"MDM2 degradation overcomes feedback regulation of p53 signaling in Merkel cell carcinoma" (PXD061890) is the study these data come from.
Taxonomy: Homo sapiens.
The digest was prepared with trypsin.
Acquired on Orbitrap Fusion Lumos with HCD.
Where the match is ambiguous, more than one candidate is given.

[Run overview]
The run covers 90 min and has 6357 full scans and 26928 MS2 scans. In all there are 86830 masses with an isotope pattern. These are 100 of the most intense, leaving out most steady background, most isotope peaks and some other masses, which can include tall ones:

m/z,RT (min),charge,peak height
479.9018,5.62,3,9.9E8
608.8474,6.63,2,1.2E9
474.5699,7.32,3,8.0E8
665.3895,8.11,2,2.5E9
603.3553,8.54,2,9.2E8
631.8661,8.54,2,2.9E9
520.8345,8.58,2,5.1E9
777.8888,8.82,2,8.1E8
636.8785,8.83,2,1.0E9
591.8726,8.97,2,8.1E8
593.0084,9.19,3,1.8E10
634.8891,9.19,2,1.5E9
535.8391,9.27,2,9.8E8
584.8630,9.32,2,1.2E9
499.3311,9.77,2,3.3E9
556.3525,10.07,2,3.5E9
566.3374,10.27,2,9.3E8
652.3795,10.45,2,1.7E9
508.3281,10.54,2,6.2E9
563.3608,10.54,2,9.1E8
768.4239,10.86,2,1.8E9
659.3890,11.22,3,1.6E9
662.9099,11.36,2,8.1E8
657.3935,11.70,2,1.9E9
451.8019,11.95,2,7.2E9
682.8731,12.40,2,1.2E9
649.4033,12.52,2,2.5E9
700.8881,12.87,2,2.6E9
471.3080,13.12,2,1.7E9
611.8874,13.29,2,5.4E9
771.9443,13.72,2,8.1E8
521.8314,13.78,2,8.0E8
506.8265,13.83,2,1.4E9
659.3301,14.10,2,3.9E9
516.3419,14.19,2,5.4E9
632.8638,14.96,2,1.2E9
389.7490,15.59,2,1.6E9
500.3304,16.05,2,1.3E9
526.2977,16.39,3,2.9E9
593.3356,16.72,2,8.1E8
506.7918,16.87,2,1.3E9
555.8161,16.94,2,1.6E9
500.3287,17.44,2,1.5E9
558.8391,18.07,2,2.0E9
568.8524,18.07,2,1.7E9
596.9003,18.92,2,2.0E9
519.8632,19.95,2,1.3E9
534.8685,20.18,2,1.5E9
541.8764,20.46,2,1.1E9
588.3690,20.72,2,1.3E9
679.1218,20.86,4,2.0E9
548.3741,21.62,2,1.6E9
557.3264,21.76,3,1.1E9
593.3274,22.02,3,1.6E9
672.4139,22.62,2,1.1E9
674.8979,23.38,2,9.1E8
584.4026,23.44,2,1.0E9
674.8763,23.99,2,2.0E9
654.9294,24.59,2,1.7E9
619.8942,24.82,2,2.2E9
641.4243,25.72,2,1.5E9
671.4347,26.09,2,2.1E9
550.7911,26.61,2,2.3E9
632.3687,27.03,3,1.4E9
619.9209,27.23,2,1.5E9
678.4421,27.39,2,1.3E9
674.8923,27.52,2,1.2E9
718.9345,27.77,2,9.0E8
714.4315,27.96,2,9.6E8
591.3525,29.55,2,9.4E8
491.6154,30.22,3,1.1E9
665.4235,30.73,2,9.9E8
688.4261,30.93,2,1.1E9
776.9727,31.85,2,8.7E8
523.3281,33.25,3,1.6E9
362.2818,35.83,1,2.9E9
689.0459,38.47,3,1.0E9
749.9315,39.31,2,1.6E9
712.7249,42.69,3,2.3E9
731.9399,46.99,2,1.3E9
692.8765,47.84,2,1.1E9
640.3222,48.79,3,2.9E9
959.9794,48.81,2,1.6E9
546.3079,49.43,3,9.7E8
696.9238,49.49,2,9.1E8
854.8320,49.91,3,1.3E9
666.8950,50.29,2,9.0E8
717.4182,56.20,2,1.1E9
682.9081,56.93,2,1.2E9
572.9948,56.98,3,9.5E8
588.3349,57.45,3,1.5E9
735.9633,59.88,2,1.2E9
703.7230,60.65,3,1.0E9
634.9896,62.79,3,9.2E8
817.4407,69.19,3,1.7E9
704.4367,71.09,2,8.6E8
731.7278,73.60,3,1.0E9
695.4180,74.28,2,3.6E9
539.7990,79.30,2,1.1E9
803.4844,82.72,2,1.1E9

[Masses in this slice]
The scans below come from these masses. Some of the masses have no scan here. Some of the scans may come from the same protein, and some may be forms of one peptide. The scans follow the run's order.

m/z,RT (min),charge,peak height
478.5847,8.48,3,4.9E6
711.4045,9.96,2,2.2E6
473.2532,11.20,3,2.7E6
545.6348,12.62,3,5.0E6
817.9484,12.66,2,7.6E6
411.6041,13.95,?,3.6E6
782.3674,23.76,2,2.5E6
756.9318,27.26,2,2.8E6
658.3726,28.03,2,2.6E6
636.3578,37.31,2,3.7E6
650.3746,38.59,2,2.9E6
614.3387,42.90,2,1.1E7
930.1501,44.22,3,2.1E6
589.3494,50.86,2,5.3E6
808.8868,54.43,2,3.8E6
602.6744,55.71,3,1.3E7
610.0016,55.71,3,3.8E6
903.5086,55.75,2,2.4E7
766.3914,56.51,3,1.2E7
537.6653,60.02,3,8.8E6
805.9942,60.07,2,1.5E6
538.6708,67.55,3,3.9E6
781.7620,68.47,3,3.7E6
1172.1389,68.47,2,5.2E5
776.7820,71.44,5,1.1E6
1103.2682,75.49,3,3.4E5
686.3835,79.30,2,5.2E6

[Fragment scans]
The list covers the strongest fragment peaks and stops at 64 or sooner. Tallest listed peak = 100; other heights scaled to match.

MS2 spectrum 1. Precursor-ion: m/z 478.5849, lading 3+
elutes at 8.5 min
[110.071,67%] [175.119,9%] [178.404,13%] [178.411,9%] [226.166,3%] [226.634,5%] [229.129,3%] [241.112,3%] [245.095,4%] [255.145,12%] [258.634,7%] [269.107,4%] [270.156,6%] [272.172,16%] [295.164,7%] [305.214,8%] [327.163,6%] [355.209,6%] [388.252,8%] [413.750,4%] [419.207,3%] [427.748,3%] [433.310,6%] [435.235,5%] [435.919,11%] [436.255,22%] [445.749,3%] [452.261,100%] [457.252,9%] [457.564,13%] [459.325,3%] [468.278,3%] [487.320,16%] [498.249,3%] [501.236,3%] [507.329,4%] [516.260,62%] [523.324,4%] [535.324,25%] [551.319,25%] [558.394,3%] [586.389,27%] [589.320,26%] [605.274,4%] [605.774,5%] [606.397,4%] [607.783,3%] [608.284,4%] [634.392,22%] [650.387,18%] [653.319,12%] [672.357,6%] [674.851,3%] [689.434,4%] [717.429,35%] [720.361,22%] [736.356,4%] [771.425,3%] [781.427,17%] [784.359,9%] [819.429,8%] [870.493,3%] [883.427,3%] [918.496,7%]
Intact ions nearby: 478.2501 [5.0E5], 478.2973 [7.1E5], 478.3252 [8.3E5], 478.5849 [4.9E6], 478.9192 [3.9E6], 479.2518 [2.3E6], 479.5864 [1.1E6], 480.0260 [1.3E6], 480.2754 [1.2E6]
Candidate: [+304.2071]-M[+15.9949]VVMHPM[+15.9949]PR (prob. 80%) / [+304.2071]-MVVM[+15.9949]HPM[+15.9949]PR (prob. 15%)
From: Multifunctional protein CAD (CAD, P27708)
Assigned peaks (first sequence):
175.119 → y1
272.172 → y2
419.207 → y3
516.260 → y4
258.634 → y4++
653.319 → y5
327.163 → y5++
784.359 → y6
883.427 → y7
551.319 → b2
650.387 → b3
781.427 → b4
255.145 → y2-NH3
355.209 → y3-CH4SO
452.261 → y4-CH4SO
498.249 → y4-H2O
226.634 → y4-CH4SO++
589.320 → y5-CH4SO
295.164 → y5-CH4SO++
720.361 → y6-CH4SO
819.429 → y7-CH4SO
918.496 → y8-CH4SO
487.320 → b2-CH4SO
586.389 → b3-CH4SO
717.429 → b4-CH4SO
523.324 → a2
457.252 → precursor-CH4SO+++
110.071 → immonium H
305.214 → intact tag

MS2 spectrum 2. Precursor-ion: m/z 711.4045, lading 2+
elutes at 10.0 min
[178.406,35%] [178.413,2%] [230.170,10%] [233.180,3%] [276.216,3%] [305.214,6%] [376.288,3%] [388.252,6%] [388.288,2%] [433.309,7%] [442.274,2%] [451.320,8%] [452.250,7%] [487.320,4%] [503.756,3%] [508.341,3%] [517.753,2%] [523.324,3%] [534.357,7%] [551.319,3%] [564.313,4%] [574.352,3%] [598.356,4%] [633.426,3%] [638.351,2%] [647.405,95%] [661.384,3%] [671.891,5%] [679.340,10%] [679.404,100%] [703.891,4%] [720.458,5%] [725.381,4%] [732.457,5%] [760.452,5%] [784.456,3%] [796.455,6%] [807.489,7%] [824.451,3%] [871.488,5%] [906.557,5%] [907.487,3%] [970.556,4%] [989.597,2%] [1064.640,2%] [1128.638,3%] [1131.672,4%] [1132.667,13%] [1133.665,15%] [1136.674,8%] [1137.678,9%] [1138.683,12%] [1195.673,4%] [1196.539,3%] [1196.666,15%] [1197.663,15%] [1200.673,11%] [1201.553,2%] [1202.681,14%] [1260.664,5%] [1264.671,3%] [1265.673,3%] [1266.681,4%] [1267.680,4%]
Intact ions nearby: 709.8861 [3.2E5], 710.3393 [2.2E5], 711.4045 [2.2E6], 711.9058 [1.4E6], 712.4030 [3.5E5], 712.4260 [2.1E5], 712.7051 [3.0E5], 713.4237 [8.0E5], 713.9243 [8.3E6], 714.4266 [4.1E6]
Candidate: [+304.2071]-M[+15.9949]VSSVM[+15.9949]K[+304.2071] (prob. 90%)
From: Hippocalcin-like protein 1 (HPCAL1, P37235) (or a close relative)
Assigned peaks:
451.320 → y1
598.356 → y2
784.456 → y4
871.488 → y5
970.556 → y6
452.250 → b1
551.319 → b2
638.351 → b3
725.381 → b4
824.451 → b5
433.309 → y1-H2O
534.357 → y2-CH4SO
633.426 → y3-CH4SO
720.458 → y4-CH4SO
807.489 → y5-CH4SO
906.557 → y6-CH4SO
487.320 → b2-CH4SO
574.352 → b3-CH4SO
661.384 → b4-CH4SO
760.452 → b5-CH4SO
907.487 → b6-CH4SO
523.324 → a2
796.455 → a5
679.404 → precursor-CH4SO++
305.214 → intact tag

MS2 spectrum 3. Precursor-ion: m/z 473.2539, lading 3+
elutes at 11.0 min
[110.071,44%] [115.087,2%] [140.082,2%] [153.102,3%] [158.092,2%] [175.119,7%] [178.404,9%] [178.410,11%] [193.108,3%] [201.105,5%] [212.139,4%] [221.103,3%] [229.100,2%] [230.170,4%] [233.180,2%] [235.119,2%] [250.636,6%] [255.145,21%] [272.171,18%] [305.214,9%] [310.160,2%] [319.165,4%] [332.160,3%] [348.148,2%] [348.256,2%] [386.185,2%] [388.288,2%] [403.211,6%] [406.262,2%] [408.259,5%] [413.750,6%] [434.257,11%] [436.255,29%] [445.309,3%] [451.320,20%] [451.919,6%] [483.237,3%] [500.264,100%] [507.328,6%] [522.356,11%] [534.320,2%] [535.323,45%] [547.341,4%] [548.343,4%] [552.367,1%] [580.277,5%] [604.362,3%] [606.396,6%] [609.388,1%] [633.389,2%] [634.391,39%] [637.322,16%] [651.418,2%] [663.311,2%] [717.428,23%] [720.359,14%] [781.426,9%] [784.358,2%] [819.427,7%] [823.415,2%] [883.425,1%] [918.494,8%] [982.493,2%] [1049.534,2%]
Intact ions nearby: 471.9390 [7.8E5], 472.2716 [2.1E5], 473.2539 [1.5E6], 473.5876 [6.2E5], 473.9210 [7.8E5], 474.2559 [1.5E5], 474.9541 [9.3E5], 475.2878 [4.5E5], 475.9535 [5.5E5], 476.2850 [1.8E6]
Candidate: [+304.2071]-MVVM[+15.9949]HPMPR (prob. 99%)
From: Multifunctional protein CAD (CAD, P27708)
Assigned peaks:
175.119 → y1
272.171 → y2
403.211 → y3
500.264 → y4
250.636 → y4++
637.322 → y5
319.165 → y5++
784.358 → y6
883.425 → y7
982.493 → y8
436.255 → b1
535.323 → b2
634.391 → b3
781.426 → b4
158.092 → y1-NH3
255.145 → y2-NH3
386.185 → y3-NH3
483.237 → y4-NH3
720.359 → y6-CH4SO
819.427 → y7-CH4SO
918.494 → y8-CH4SO
717.428 → b4-CH4SO
408.259 → a1
507.328 → a2
606.396 → a3
451.919 → precursor-CH4SO+++
201.105 → internal PM-CO
229.100 → internal PM
235.119 → internal HP
110.071 → immonium H
305.214 → intact tag

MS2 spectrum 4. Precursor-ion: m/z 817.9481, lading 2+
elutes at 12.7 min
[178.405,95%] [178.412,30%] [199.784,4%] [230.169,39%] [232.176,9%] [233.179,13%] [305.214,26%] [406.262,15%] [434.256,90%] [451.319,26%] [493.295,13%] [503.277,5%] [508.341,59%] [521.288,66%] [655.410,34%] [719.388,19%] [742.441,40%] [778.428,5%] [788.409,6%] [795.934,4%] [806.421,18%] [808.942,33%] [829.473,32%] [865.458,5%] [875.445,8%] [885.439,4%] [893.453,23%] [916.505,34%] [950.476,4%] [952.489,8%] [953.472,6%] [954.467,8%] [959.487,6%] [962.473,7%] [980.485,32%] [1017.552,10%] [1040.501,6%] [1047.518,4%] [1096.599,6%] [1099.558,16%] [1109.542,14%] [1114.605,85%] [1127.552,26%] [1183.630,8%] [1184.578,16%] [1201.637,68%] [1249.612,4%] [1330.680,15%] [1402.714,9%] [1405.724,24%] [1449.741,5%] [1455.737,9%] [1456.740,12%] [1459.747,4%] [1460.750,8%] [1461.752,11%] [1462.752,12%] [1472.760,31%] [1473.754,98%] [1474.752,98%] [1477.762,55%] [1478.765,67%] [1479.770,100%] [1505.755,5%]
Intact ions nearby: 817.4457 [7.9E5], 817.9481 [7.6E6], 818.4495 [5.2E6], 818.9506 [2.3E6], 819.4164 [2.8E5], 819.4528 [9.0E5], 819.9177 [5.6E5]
Candidate: [+304.2071]-ESPTSSSFGK[+304.2071] (prob. 99%)
From: Zinc finger protein 318 (ZNF318, Q5VUA4)
Assigned peaks:
451.319 → y1
508.341 → y2
655.410 → y3
742.441 → y4
829.473 → y5
916.505 → y6
1017.552 → y7
1114.605 → y8
1201.637 → y9
434.256 → b1
521.288 → b2
719.388 → b4
806.421 → b5
893.453 → b6
980.485 → b7
1127.552 → b8
1184.578 → b9
1096.599 → y8-H2O
1183.630 → y9-H2O
503.277 → b2-H2O
788.409 → b5-H2O
875.445 → b6-H2O
962.473 → b7-H2O
1109.542 → b8-H2O
406.262 → a1
493.295 → a2
778.428 → a5
865.458 → a6
952.489 → a7
1099.558 → a8
808.942 → precursor-H2O++
305.214 → intact tag

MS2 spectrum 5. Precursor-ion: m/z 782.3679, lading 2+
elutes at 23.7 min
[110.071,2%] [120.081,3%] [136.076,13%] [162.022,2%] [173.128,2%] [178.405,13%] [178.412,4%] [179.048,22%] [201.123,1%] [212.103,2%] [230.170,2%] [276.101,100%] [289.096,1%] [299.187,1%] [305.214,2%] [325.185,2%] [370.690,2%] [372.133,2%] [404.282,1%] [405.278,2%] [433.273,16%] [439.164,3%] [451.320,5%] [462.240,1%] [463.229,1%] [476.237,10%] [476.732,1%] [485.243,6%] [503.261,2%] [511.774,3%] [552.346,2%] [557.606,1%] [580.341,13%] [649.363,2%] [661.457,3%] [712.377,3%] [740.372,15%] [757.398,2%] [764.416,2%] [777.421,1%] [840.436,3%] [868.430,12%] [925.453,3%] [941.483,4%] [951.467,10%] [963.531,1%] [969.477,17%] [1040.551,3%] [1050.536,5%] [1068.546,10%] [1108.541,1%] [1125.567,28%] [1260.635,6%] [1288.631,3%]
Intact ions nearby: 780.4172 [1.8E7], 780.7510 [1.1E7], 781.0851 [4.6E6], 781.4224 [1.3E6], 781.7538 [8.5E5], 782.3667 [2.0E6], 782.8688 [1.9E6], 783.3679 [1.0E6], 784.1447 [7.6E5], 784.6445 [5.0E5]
Candidate: [+304.2071]-QFC[+57.0215]QTVGYPC[+57.0215] (prob. 99%)
From: Multifunctional protein CAD (CAD, P27708)
Assigned peaks:
179.048 → y1
276.101 → y2
439.164 → y3
433.273 → b1
580.341 → b2
740.372 → b3
868.430 → b4
969.477 → b5
1068.546 → b6
1125.567 → b7
1288.631 → b8
951.467 → b5-H2O
1050.536 → b6-H2O
1108.541 → b7-NH3
405.278 → a1
552.346 → a2
712.377 → a3
840.436 → a4
941.483 → a5
1040.551 → a6
1260.635 → a8
173.128 → internal TV-CO
201.123 → internal TV
289.096 → internal C[+57.0215]Q
120.081 → immonium F
136.076 → immonium Y
305.214 → intact tag

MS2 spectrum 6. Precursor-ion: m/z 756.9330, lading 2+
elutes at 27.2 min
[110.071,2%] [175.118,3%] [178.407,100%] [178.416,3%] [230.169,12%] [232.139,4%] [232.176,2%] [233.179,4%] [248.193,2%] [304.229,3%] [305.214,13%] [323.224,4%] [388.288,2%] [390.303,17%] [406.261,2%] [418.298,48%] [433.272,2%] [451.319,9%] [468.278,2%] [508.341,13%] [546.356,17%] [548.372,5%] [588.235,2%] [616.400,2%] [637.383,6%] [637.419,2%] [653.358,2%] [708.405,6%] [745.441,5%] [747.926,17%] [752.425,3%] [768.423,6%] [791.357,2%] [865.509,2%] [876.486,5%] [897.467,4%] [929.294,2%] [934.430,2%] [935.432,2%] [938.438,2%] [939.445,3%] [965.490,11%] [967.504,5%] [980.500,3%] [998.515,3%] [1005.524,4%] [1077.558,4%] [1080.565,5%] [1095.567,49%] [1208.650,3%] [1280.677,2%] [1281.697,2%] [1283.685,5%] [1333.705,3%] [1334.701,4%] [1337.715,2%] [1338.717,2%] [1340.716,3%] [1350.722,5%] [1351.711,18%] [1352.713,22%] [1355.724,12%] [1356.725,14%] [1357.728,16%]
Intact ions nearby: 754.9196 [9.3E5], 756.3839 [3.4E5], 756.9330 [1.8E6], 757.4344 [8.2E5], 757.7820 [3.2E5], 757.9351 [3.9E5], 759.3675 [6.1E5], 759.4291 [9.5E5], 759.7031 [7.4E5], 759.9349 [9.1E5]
Candidate: [+304.2071]-LPTEMEGK[+304.2071] (prob. 99%)
From: Probable tRNA(His) guanylyltransferase (THG1L, Q9NWX6)
Assigned peaks:
451.319 → y1
508.341 → y2
637.383 → y3
768.423 → y4
897.467 → y5
998.515 → y6
1095.567 → y7
418.298 → b1
616.400 → b3
745.441 → b4
876.486 → b5
1005.524 → b6
980.500 → y6-H2O
1077.558 → y7-H2O
390.303 → a1
747.926 → precursor-H2O++
588.235 → internal PTEME
305.214 → intact tag
Likely co-fragmented peptide: [+304.2071]-QGYVLSSIEGR/2 at m/z 756.92, with y1 175.118, y2 232.139, b3 653.358, b4 752.425, b5 865.509, y10 1080.565, b9 1281.697, b10 1338.717

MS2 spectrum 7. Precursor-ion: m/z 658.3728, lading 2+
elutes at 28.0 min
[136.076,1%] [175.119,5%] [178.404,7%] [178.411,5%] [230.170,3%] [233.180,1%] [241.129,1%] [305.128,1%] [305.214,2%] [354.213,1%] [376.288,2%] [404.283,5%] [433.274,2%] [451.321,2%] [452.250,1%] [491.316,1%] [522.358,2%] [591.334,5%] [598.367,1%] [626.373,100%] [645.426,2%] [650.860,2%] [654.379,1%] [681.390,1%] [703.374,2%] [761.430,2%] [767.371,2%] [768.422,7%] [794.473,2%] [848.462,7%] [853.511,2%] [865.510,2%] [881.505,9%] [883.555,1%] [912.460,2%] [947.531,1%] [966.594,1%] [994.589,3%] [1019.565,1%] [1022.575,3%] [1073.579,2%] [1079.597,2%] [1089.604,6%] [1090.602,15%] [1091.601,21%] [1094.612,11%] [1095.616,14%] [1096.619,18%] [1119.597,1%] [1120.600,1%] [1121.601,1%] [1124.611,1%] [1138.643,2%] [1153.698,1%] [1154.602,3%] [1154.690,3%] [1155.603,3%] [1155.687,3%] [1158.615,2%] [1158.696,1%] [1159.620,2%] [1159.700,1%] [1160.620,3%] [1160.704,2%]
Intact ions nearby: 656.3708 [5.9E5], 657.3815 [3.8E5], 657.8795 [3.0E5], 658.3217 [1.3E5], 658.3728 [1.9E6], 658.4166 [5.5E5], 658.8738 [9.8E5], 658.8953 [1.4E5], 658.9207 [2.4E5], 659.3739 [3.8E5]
Candidate: [+304.2071]-VSYGGLLM[+15.9949]R (prob. 85%)
From: DNA-directed RNA polymerases I, II, and III subunit RPABC3 (POLR2H, P52434)
Assigned peaks:
175.119 → y1
912.460 → y8
404.283 → b1
491.316 → b2
654.379 → b3
768.422 → b5
881.505 → b6
994.589 → b7
305.128 → y2-NH3
598.367 → y6-CH4SO
761.430 → y7-CH4SO
848.462 → y8-CH4SO
376.288 → a1
853.511 → a6
966.594 → a7
626.373 → precursor-CH4SO++
136.076 → immonium Y
305.214 → intact tag

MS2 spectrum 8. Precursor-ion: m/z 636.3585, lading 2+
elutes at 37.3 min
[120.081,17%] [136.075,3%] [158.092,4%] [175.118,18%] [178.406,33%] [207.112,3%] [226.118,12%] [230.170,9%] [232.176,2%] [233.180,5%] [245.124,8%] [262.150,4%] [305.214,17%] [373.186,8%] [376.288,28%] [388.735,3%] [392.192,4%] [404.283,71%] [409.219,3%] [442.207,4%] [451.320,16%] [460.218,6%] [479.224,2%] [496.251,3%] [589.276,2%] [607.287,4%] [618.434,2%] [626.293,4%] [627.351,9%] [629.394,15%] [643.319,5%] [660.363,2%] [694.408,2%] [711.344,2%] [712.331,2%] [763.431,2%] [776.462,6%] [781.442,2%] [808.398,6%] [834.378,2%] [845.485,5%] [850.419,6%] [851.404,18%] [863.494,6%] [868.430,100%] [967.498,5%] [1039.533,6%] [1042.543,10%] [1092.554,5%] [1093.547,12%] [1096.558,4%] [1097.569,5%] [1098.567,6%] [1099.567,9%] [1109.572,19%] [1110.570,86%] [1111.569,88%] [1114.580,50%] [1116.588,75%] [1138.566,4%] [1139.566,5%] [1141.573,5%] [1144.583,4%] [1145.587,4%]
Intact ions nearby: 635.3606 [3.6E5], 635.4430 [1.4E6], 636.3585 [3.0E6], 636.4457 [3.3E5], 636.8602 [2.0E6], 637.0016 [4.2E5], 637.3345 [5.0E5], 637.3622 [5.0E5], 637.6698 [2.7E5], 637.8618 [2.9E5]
Candidate: [+304.2071]-VPQFSFSR (prob. 99%)
From: Multifunctional protein CAD (CAD, P27708)
Assigned peaks:
175.118 → y1
262.150 → y2
409.219 → y3
496.251 → y4
643.319 → y5
868.430 → y7
404.283 → b1
629.394 → b3
776.462 → b4
863.494 → b5
158.092 → y1-NH3
245.124 → y2-NH3
392.192 → y3-NH3
479.224 → y4-NH3
626.293 → y5-NH3
850.419 → y7-H2O
851.404 → y7-NH3
845.485 → b5-H2O
376.288 → a1
627.351 → precursor-H2O++
373.186 → internal PQF
460.218 → internal PQFS
607.287 → internal PQFSF
120.081 → immonium F
305.214 → intact tag

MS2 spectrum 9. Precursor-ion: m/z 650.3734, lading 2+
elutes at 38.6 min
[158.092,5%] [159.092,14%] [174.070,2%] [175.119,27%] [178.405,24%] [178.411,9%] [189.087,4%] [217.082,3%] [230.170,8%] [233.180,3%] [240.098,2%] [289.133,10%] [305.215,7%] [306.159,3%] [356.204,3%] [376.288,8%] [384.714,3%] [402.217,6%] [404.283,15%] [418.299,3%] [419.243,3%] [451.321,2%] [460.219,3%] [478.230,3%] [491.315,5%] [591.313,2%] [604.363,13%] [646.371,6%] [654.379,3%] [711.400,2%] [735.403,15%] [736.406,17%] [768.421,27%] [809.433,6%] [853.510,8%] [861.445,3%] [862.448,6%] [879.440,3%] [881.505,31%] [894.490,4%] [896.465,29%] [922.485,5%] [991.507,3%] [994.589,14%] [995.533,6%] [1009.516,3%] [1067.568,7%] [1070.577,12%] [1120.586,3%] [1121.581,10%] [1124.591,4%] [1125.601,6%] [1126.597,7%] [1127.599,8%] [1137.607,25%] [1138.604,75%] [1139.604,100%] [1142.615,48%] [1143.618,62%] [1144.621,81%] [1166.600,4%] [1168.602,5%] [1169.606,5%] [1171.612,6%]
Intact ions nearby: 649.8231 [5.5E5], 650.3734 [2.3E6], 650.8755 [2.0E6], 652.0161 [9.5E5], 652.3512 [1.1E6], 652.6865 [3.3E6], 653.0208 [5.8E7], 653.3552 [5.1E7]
Compared with scan 7, this peptide measures about 16.00 Da lighter. Shared peaks include that scan's b1, b2, b3, b5, b6, b7 and y1. Moved by the same mass: that scan's y8 to 896.465.
Candidate: [+304.2071]-VSYGGLLMR (prob. 99%)
From: DNA-directed RNA polymerases I, II, and III subunit RPABC3 (POLR2H, P52434)
Assigned peaks:
175.119 → y1
306.159 → y2
419.243 → y3
646.371 → y6
809.433 → y7
896.465 → y8
404.283 → b1
491.315 → b2
654.379 → b3
711.400 → b4
768.421 → b5
881.505 → b6
994.589 → b7
158.092 → y1-NH3
289.133 → y2-NH3
402.217 → y3-NH3
879.440 → y8-NH3
376.288 → a1
853.510 → a6
305.215 → intact tag

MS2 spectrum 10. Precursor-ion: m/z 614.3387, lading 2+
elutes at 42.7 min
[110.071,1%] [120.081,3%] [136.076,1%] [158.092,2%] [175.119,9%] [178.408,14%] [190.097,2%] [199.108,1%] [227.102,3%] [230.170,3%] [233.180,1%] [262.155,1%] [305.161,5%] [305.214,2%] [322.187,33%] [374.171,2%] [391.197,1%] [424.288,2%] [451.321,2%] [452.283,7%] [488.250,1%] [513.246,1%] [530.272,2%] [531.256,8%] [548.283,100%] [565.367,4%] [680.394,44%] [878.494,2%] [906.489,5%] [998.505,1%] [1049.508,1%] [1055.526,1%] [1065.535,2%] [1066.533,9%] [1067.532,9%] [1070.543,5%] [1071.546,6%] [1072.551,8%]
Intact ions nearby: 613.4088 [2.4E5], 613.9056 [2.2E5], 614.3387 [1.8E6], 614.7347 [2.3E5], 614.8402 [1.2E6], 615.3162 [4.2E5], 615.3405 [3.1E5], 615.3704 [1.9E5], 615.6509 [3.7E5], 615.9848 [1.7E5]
Candidate: [+304.2071]-FLDPEFR (prob. 99%)
From: Zinc finger protein 318 (ZNF318, Q5VUA4)
Assigned peaks:
175.119 → y1
322.187 → y2
548.283 → y4
452.283 → b1
565.367 → b2
680.394 → b3
906.489 → b5
158.092 → y1-NH3
305.161 → y2-NH3
530.272 → y4-H2O
531.256 → y4-NH3
424.288 → a1
878.494 → a5
199.108 → internal PE-CO
227.102 → internal PE
374.171 → internal PEF
120.081 → immonium F
305.214 → intact tag

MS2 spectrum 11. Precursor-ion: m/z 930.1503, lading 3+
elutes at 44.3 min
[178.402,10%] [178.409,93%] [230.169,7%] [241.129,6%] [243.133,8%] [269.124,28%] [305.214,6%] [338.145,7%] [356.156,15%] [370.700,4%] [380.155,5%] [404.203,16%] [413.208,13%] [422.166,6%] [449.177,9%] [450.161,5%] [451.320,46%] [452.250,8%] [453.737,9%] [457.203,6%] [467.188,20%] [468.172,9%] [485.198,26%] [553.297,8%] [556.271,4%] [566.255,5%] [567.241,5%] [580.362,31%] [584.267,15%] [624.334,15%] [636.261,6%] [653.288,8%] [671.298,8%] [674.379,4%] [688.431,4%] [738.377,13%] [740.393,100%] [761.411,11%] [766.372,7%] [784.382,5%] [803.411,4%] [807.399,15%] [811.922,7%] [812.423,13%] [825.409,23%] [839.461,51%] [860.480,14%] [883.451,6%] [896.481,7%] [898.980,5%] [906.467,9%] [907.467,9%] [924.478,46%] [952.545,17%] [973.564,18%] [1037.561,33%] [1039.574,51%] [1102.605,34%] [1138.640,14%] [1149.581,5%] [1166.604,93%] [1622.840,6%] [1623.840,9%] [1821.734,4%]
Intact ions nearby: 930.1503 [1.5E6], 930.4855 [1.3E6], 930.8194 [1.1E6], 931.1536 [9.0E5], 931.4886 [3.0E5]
Candidate: [+304.2071]-M[+15.9949]TANSVLEPGNSEVSLVC[+57.0215]EK[+304.2071] (prob. 99%)
From: RNA-binding protein RO60 (RO60, P10155)
Assigned peaks:
451.320 → y1
580.362 → y2
740.393 → y3
370.700 → y3++
839.461 → y4
952.545 → y5
1039.574 → y6
1138.640 → y7
1622.840 → y12
811.922 → y12++
452.250 → b1
553.297 → b2
624.334 → b3
738.377 → b4
825.409 → b5
924.478 → b6
1037.561 → b7
1166.604 → b8
803.411 → y12-NH3++
674.379 → b4-CH4SO
761.411 → b5-CH4SO
807.399 → b5-H2O
860.480 → b6-CH4SO
906.467 → b6-H2O
973.564 → b7-CH4SO
1102.605 → b8-CH4SO
1149.581 → b8-NH3
896.481 → a6
243.133 → internal LE
269.124 → internal PGN
356.156 → internal PGNS
485.198 → internal PGNSE
584.267 → internal PGNSEV
305.214 → intact tag
812.423 → y12++ isotope
907.467 → b6-H2O isotope
1623.840 → y12 isotope

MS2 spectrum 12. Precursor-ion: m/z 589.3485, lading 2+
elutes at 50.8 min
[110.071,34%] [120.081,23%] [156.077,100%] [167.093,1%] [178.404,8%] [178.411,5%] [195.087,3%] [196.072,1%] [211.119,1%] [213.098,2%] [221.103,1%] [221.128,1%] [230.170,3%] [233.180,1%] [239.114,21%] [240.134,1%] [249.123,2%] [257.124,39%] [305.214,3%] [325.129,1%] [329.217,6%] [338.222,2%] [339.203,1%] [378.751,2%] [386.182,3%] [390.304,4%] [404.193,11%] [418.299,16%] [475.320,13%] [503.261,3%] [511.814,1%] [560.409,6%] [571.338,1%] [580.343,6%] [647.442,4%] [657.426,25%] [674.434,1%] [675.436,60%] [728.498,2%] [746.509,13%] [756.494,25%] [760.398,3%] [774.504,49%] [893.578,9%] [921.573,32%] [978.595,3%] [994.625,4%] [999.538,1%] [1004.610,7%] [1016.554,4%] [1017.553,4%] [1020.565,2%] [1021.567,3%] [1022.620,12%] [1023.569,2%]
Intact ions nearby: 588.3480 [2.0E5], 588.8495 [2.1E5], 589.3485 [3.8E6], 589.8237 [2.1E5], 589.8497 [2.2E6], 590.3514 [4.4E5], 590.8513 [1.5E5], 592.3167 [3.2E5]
Candidate: [+304.2071]-LGLSVFTH (prob. 99%)
From: Multiple myeloma tumor-associated protein 2 (MMTAG2, Q9BU76)
Assigned peaks:
156.077 → y1
257.124 → y2
404.193 → y3
503.261 → y4
760.398 → y7
418.299 → b1
475.320 → b2
675.436 → b4
774.504 → b5
921.573 → b6
1022.620 → b7
239.114 → y2-H2O
386.182 → y3-H2O
657.426 → b4-H2O
756.494 → b5-H2O
1004.610 → b7-H2O
390.304 → a1
560.409 → a3
647.442 → a4
746.509 → a5
893.578 → a6
994.625 → a7
580.343 → precursor-H2O++
221.128 → internal FT-CO
249.123 → internal FT
110.071 → immonium H
120.081 → immonium F
305.214 → intact tag

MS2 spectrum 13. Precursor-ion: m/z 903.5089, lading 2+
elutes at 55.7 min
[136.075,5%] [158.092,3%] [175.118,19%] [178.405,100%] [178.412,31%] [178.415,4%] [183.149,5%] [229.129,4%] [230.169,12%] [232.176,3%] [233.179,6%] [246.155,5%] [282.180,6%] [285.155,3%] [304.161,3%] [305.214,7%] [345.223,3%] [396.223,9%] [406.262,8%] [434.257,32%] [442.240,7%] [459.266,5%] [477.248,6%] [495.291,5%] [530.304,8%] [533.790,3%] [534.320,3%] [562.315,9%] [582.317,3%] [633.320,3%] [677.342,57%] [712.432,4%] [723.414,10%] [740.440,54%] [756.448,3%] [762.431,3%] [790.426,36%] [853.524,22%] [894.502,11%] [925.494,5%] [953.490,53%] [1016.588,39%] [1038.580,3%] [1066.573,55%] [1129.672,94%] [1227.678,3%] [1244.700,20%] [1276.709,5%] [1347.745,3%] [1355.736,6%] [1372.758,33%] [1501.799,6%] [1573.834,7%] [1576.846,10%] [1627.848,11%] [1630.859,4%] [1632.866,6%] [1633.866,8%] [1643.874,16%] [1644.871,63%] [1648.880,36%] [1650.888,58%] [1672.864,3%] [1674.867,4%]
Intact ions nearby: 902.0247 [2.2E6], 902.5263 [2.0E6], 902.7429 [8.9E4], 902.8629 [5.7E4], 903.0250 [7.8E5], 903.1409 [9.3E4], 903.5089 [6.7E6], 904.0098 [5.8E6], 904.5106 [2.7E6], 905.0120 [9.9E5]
Candidate: [+304.2071]-EQDIYLPIANVAR (prob. 99%)
From: Nuclear transcription factor Y subunit beta (NFYB, P25208)
Assigned peaks:
175.118 → y1
246.155 → y2
345.223 → y3
459.266 → y4
530.304 → y5
740.440 → y7
853.524 → y8
1016.588 → y9
1129.672 → y10
1244.700 → y11
1372.758 → y12
434.257 → b1
562.315 → b2
677.342 → b3
790.426 → b4
953.490 → b5
1066.573 → b6
1276.709 → b8
1347.745 → b9
158.092 → y1-NH3
229.129 → y2-NH3
442.240 → y4-NH3
723.414 → y7-NH3
1227.678 → y11-NH3
1355.736 → y12-NH3
406.262 → a1
534.320 → a2
762.431 → a4
925.494 → a5
1038.580 → a6
894.502 → precursor-H2O++
282.180 → internal PIA
285.155 → internal ANV
396.223 → internal PIAN
495.291 → internal PIANV
136.075 → immonium Y
305.214 → intact tag

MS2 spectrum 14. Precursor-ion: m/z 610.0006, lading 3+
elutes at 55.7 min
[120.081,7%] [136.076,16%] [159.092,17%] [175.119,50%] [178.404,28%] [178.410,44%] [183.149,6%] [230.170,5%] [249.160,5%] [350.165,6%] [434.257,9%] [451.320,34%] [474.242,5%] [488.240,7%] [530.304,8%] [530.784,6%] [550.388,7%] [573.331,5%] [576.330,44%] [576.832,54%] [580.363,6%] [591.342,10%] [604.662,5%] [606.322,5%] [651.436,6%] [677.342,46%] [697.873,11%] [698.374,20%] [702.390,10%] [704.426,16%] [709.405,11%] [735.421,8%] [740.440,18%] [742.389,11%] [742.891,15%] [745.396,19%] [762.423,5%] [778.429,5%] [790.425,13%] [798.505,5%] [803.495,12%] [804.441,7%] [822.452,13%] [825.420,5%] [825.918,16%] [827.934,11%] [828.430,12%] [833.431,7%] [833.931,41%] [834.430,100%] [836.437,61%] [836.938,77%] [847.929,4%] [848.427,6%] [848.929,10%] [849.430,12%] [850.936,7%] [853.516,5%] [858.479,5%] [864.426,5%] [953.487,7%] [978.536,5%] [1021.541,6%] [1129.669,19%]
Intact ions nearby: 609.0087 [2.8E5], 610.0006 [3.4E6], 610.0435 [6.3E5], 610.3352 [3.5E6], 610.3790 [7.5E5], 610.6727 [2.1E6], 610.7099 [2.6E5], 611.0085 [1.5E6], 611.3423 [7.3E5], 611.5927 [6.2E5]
Candidate: unknown

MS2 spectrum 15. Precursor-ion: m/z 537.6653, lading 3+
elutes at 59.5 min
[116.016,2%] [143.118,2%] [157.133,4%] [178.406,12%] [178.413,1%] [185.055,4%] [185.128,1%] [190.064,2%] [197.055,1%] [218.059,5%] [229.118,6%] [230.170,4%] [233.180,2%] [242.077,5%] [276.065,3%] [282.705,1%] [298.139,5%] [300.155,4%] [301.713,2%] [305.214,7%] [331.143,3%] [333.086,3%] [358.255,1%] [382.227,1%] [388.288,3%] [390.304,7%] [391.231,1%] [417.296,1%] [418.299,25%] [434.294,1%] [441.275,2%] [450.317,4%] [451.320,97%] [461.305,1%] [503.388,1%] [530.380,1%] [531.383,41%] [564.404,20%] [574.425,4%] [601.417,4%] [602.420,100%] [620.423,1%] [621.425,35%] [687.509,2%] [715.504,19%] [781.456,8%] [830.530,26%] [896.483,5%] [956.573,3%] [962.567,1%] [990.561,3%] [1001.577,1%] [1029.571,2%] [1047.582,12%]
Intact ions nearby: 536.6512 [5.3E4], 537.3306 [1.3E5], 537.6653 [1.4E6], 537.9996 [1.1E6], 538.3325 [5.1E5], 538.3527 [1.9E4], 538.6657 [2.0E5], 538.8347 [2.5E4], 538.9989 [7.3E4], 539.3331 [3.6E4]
Candidate: [+304.2071]-ILALDC[+57.0215]GLK[+304.2071] (prob. 99%)
From: Multifunctional protein CAD (CAD, P27708)
Assigned peaks:
451.320 → y1
564.404 → y2
282.705 → y2++
621.425 → y3
781.456 → y4
391.231 → y4++
896.483 → y5
418.299 → b1
531.383 → b2
602.420 → b3
715.504 → b4
830.530 → b5
990.561 → b6
1047.582 → b7
434.294 → y1-NH3
1029.571 → b7-H2O
390.304 → a1
503.388 → a2
574.425 → a3
687.509 → a4
962.567 → a6
157.133 → internal LA-CO
185.128 → internal LA
190.064 → internal C[+57.0215]G-CO
218.059 → internal C[+57.0215]G
229.118 → internal LD
276.065 → internal DC[+57.0215]
300.155 → internal ALD
331.143 → internal C[+57.0215]GL
333.086 → internal DC[+57.0215]G
305.214 → intact tag

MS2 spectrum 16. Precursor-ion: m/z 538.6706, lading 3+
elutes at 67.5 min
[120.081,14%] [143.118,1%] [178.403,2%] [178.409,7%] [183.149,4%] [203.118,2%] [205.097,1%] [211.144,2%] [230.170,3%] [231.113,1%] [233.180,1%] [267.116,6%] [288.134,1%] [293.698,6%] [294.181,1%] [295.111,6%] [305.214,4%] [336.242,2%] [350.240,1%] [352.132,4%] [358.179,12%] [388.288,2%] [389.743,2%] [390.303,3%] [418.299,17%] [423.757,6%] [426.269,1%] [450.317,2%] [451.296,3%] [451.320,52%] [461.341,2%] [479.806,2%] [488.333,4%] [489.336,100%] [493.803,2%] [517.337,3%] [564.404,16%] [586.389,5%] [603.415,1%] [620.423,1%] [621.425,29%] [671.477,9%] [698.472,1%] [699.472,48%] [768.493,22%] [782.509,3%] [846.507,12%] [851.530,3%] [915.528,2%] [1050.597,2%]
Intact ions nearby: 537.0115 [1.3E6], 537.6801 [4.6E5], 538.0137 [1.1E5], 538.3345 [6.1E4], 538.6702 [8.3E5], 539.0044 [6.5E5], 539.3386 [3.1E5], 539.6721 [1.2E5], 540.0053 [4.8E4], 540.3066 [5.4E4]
Candidate: [+304.2071]-LAPIM[+15.9949]FGIK[+304.2071] (prob. 99%)
From: Bifunctional UDP-N-acetylglucosamine 2-epimerase/N-acetylmannosamine kinase (GNE, Q9Y223)
Assigned peaks:
451.320 → y1
564.404 → y2
621.425 → y3
768.493 → y4
915.528 → y5
418.299 → b1
489.336 → b2
586.389 → b3
699.472 → b4
846.507 → b5
1050.597 → b7
603.415 → y3-H2O
851.530 → y5-CH4SO
782.509 → b5-CH4SO
390.303 → a1
461.341 → a2
671.477 → a4
517.337 → precursor-CH4SO+++
183.149 → internal PI-CO
205.097 → internal FG
211.144 → internal PI
267.116 → internal M[+15.9949]F-CO
295.111 → internal M[+15.9949]F
352.132 → internal M[+15.9949]FG
358.179 → internal PIM[+15.9949]
120.081 → immonium F
305.214 → intact tag

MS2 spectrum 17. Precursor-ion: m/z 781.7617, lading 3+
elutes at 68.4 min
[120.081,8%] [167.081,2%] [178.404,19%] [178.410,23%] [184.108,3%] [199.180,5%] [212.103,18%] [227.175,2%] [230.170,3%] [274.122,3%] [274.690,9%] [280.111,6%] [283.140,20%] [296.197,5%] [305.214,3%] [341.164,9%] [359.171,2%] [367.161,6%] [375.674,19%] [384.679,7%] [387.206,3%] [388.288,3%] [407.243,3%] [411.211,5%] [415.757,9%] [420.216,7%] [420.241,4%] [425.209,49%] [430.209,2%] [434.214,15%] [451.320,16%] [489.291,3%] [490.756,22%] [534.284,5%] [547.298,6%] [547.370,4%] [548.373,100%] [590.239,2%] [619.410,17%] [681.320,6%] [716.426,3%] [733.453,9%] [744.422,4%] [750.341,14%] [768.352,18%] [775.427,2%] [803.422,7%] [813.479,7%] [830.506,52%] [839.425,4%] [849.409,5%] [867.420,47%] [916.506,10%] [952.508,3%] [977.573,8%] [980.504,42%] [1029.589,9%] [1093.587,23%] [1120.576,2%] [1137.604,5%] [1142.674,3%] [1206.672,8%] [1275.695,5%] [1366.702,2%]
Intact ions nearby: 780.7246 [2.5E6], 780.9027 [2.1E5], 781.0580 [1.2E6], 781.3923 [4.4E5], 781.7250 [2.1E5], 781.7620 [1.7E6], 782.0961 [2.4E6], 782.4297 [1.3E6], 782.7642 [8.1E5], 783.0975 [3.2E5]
Candidate: [+304.2071]-DNM[+15.9949]SVILIC[+57.0215]FPNAPK[+304.2071] (prob. 99%)
From: Protein phosphatase 1A (PPM1A, P35813)
Assigned peaks:
451.320 → y1
548.373 → y2
274.690 → y2++
619.410 → y3
733.453 → y4
830.506 → y5
415.757 → y5++
977.573 → y6
489.291 → y6++
1137.604 → y7
420.241 → b1
534.284 → b2
681.320 → b3
768.352 → b4
867.420 → b5
980.504 → b6
1093.587 → b7
1206.672 → b8
1366.702 → b9
716.426 → y4-NH3
813.479 → y5-NH3
407.243 → y5-NH3++
1120.576 → y7-NH3
750.341 → b4-H2O
803.422 → b5-CH4SO
849.409 → b5-H2O
916.506 → b6-CH4SO
1029.589 → b7-CH4SO
1142.674 → b8-CH4SO
839.425 → a5
952.508 → a6
184.108 → internal PN-CO
199.180 → internal IL-CO
212.103 → internal PN
227.175 → internal IL
274.122 → internal IC[+57.0215]
283.140 → internal PNA
359.171 → internal FPN
387.206 → internal LIC[+57.0215]
430.209 → internal FPNA
120.081 → immonium F
305.214 → intact tag

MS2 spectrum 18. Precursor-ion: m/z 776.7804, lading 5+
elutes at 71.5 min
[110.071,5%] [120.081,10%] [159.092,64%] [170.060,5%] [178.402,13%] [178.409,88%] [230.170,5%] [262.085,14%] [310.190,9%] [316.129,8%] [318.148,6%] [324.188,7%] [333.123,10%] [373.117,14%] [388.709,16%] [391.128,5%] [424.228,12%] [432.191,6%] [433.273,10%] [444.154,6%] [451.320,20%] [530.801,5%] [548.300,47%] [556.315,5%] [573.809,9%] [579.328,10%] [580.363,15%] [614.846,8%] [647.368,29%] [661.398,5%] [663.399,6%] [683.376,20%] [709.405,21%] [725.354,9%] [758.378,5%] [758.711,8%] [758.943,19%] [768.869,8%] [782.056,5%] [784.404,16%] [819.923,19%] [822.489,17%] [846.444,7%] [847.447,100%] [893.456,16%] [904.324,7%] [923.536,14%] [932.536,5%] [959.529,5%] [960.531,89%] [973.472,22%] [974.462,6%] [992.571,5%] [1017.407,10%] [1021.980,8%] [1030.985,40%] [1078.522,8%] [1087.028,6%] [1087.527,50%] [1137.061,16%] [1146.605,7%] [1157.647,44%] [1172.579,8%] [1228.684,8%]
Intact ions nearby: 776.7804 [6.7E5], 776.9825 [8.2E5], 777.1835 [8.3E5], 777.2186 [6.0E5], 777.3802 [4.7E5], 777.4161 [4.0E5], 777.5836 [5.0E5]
Candidate: [+304.2071]-QDVEALWENM[+15.9949]AVIDC[+57.0215]FASDHAPHTLEEK[+304.2071] (prob. 99%)
From: Multifunctional protein CAD (CAD, P27708)
Assigned peaks:
451.320 → y1
580.363 → y2
709.405 → y3
822.489 → y4
923.536 → y5
530.801 → y6++
1157.647 → y7
579.328 → y7++
1228.684 → y8
614.846 → y8++
683.376 → y9++
784.404 → y11++
819.923 → y12++
893.456 → y13++
973.472 → y14++
1030.985 → y15++
1087.527 → y16++
725.354 → y16+++
1137.061 → y17++
758.378 → y17+++
1172.579 → y18++
782.056 → y18+++
433.273 → b1
548.300 → b2
647.368 → b3
847.447 → b5
960.531 → b6
1146.605 → b7
1021.980 → y15-H2O++
932.536 → a6
262.085 → internal NM[+15.9949]
316.129 → internal WE
318.148 → internal M[+15.9949]AV
333.123 → internal NM[+15.9949]A
373.117 → internal ENM[+15.9949]-H2O
391.128 → internal ENM[+15.9949]
432.191 → internal NM[+15.9949]AV
110.071 → immonium H
120.081 → immonium F
159.092 → immonium W
758.711 → y17+++ isotope

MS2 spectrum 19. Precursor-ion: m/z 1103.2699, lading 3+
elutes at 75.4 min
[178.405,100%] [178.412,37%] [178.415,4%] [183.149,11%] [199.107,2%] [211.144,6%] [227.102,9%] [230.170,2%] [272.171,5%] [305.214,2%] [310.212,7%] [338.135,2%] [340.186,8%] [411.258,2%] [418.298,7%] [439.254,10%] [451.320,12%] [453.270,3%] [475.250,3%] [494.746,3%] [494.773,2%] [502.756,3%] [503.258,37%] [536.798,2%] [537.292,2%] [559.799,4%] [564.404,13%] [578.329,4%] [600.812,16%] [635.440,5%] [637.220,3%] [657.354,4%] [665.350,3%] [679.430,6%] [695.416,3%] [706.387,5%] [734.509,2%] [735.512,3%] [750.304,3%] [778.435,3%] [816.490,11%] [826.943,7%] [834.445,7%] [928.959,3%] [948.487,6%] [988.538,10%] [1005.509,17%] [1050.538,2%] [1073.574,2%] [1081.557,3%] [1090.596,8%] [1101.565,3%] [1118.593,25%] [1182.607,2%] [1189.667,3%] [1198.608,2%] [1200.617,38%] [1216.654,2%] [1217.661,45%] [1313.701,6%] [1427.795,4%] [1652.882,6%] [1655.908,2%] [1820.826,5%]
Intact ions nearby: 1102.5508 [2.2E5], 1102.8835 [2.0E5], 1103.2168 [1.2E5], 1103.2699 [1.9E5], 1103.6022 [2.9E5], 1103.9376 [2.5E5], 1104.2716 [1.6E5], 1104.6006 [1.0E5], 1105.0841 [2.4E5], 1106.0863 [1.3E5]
Candidate: no reliable match

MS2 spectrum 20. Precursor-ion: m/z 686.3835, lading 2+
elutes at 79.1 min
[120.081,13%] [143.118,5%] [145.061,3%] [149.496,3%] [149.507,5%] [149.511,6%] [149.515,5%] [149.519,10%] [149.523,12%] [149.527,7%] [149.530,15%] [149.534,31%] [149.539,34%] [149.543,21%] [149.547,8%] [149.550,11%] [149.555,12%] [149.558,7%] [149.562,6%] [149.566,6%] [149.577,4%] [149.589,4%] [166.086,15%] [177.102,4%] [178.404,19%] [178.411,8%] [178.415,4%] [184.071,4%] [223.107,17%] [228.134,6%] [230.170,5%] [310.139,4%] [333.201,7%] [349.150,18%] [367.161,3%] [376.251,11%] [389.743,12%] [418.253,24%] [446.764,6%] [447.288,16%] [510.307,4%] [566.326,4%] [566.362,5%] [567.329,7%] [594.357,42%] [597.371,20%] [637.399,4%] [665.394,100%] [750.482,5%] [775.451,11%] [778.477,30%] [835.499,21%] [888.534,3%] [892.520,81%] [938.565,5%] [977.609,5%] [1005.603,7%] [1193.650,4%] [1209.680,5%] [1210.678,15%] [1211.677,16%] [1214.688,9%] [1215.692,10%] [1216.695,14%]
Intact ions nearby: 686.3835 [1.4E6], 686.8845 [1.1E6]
Candidate: [+304.2071]-AAFALGGLGSGF (prob. 99%)
From: Multifunctional protein CAD (CAD, P27708)
Assigned peaks:
166.086 → y1
223.107 → y2
310.139 → y3
367.161 → y4
376.251 → b1
447.288 → b2
594.357 → b3
665.394 → b4
778.477 → b5
835.499 → b6
892.520 → b7
1005.603 → b8
349.150 → y4-H2O
566.362 → a3
637.399 → a4
750.482 → a5
977.609 → a8
145.061 → internal GS
228.134 → internal LGG
120.081 → immonium F

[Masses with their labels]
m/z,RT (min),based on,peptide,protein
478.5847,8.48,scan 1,[+304.2071]-M[+15.9949]VVMHPM[+15.9949]PR (site uncertain),CAD
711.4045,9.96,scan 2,[+304.2071]-M[+15.9949]VSSVM[+15.9949]K[+304.2071],HPCAL1 (or a close relative)
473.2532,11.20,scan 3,[+304.2071]-MVVM[+15.9949]HPMPR,CAD
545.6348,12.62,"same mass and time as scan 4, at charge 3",[+304.2071]-ESPTSSSFGK[+304.2071],ZNF318
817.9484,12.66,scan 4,[+304.2071]-ESPTSSSFGK[+304.2071],ZNF318
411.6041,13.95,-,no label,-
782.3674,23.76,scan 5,[+304.2071]-QFC[+57.0215]QTVGYPC[+57.0215],CAD
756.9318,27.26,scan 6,[+304.2071]-LPTEMEGK[+304.2071],THG1L
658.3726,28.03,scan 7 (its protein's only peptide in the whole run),[+304.2071]-VSYGGLLM[+15.9949]R,POLR2H (rests on one peptide)
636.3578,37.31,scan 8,[+304.2071]-VPQFSFSR,CAD
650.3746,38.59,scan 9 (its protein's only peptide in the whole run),[+304.2071]-VSYGGLLMR,POLR2H (rests on one peptide)
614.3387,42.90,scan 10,[+304.2071]-FLDPEFR,ZNF318
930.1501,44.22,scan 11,[+304.2071]-M[+15.9949]TANSVLEPGNSEVSLVC[+57.0215]EK[+304.2071],RO60
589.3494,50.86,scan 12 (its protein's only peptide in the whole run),[+304.2071]-LGLSVFTH,MMTAG2 (rests on one peptide)
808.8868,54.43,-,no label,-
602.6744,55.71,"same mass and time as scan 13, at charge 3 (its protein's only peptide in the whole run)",[+304.2071]-EQDIYLPIANVAR,NFYB (rests on one peptide)
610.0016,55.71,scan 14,no label,-
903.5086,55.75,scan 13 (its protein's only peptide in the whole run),[+304.2071]-EQDIYLPIANVAR,NFYB (rests on one peptide)
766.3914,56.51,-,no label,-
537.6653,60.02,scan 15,[+304.2071]-ILALDC[+57.0215]GLK[+304.2071],CAD
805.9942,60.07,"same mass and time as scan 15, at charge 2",[+304.2071]-ILALDC[+57.0215]GLK[+304.2071],CAD
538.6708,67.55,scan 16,[+304.2071]-LAPIM[+15.9949]FGIK[+304.2071],GNE
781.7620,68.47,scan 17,[+304.2071]-DNM[+15.9949]SVILIC[+57.0215]FPNAPK[+304.2071],PPM1A
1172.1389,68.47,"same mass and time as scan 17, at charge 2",[+304.2071]-DNM[+15.9949]SVILIC[+57.0215]FPNAPK[+304.2071],PPM1A
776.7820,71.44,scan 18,[+304.2071]-QDVEALWENM[+15.9949]AVIDC[+57.0215]FASDHAPHTLEEK[+304.2071],CAD
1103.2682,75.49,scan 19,no label,-
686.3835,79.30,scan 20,[+304.2071]-AAFALGGLGSGF,CAD

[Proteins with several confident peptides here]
- Scans 1, 3, 5, 8, 15, 18 and 20: 6 peptides of Multifunctional protein CAD (CAD, P27708). These scans cover residues 178-186, 556-567, 1076-1085, 1263-1270, 1668-1695 and 2179-2187 of its 2225 residues.
- Scans 4 and 10: 2 peptides of Zinc finger protein 318 (ZNF318, Q5VUA4). These scans cover residues 310-316 and 1266-1275 of its 2279 residues.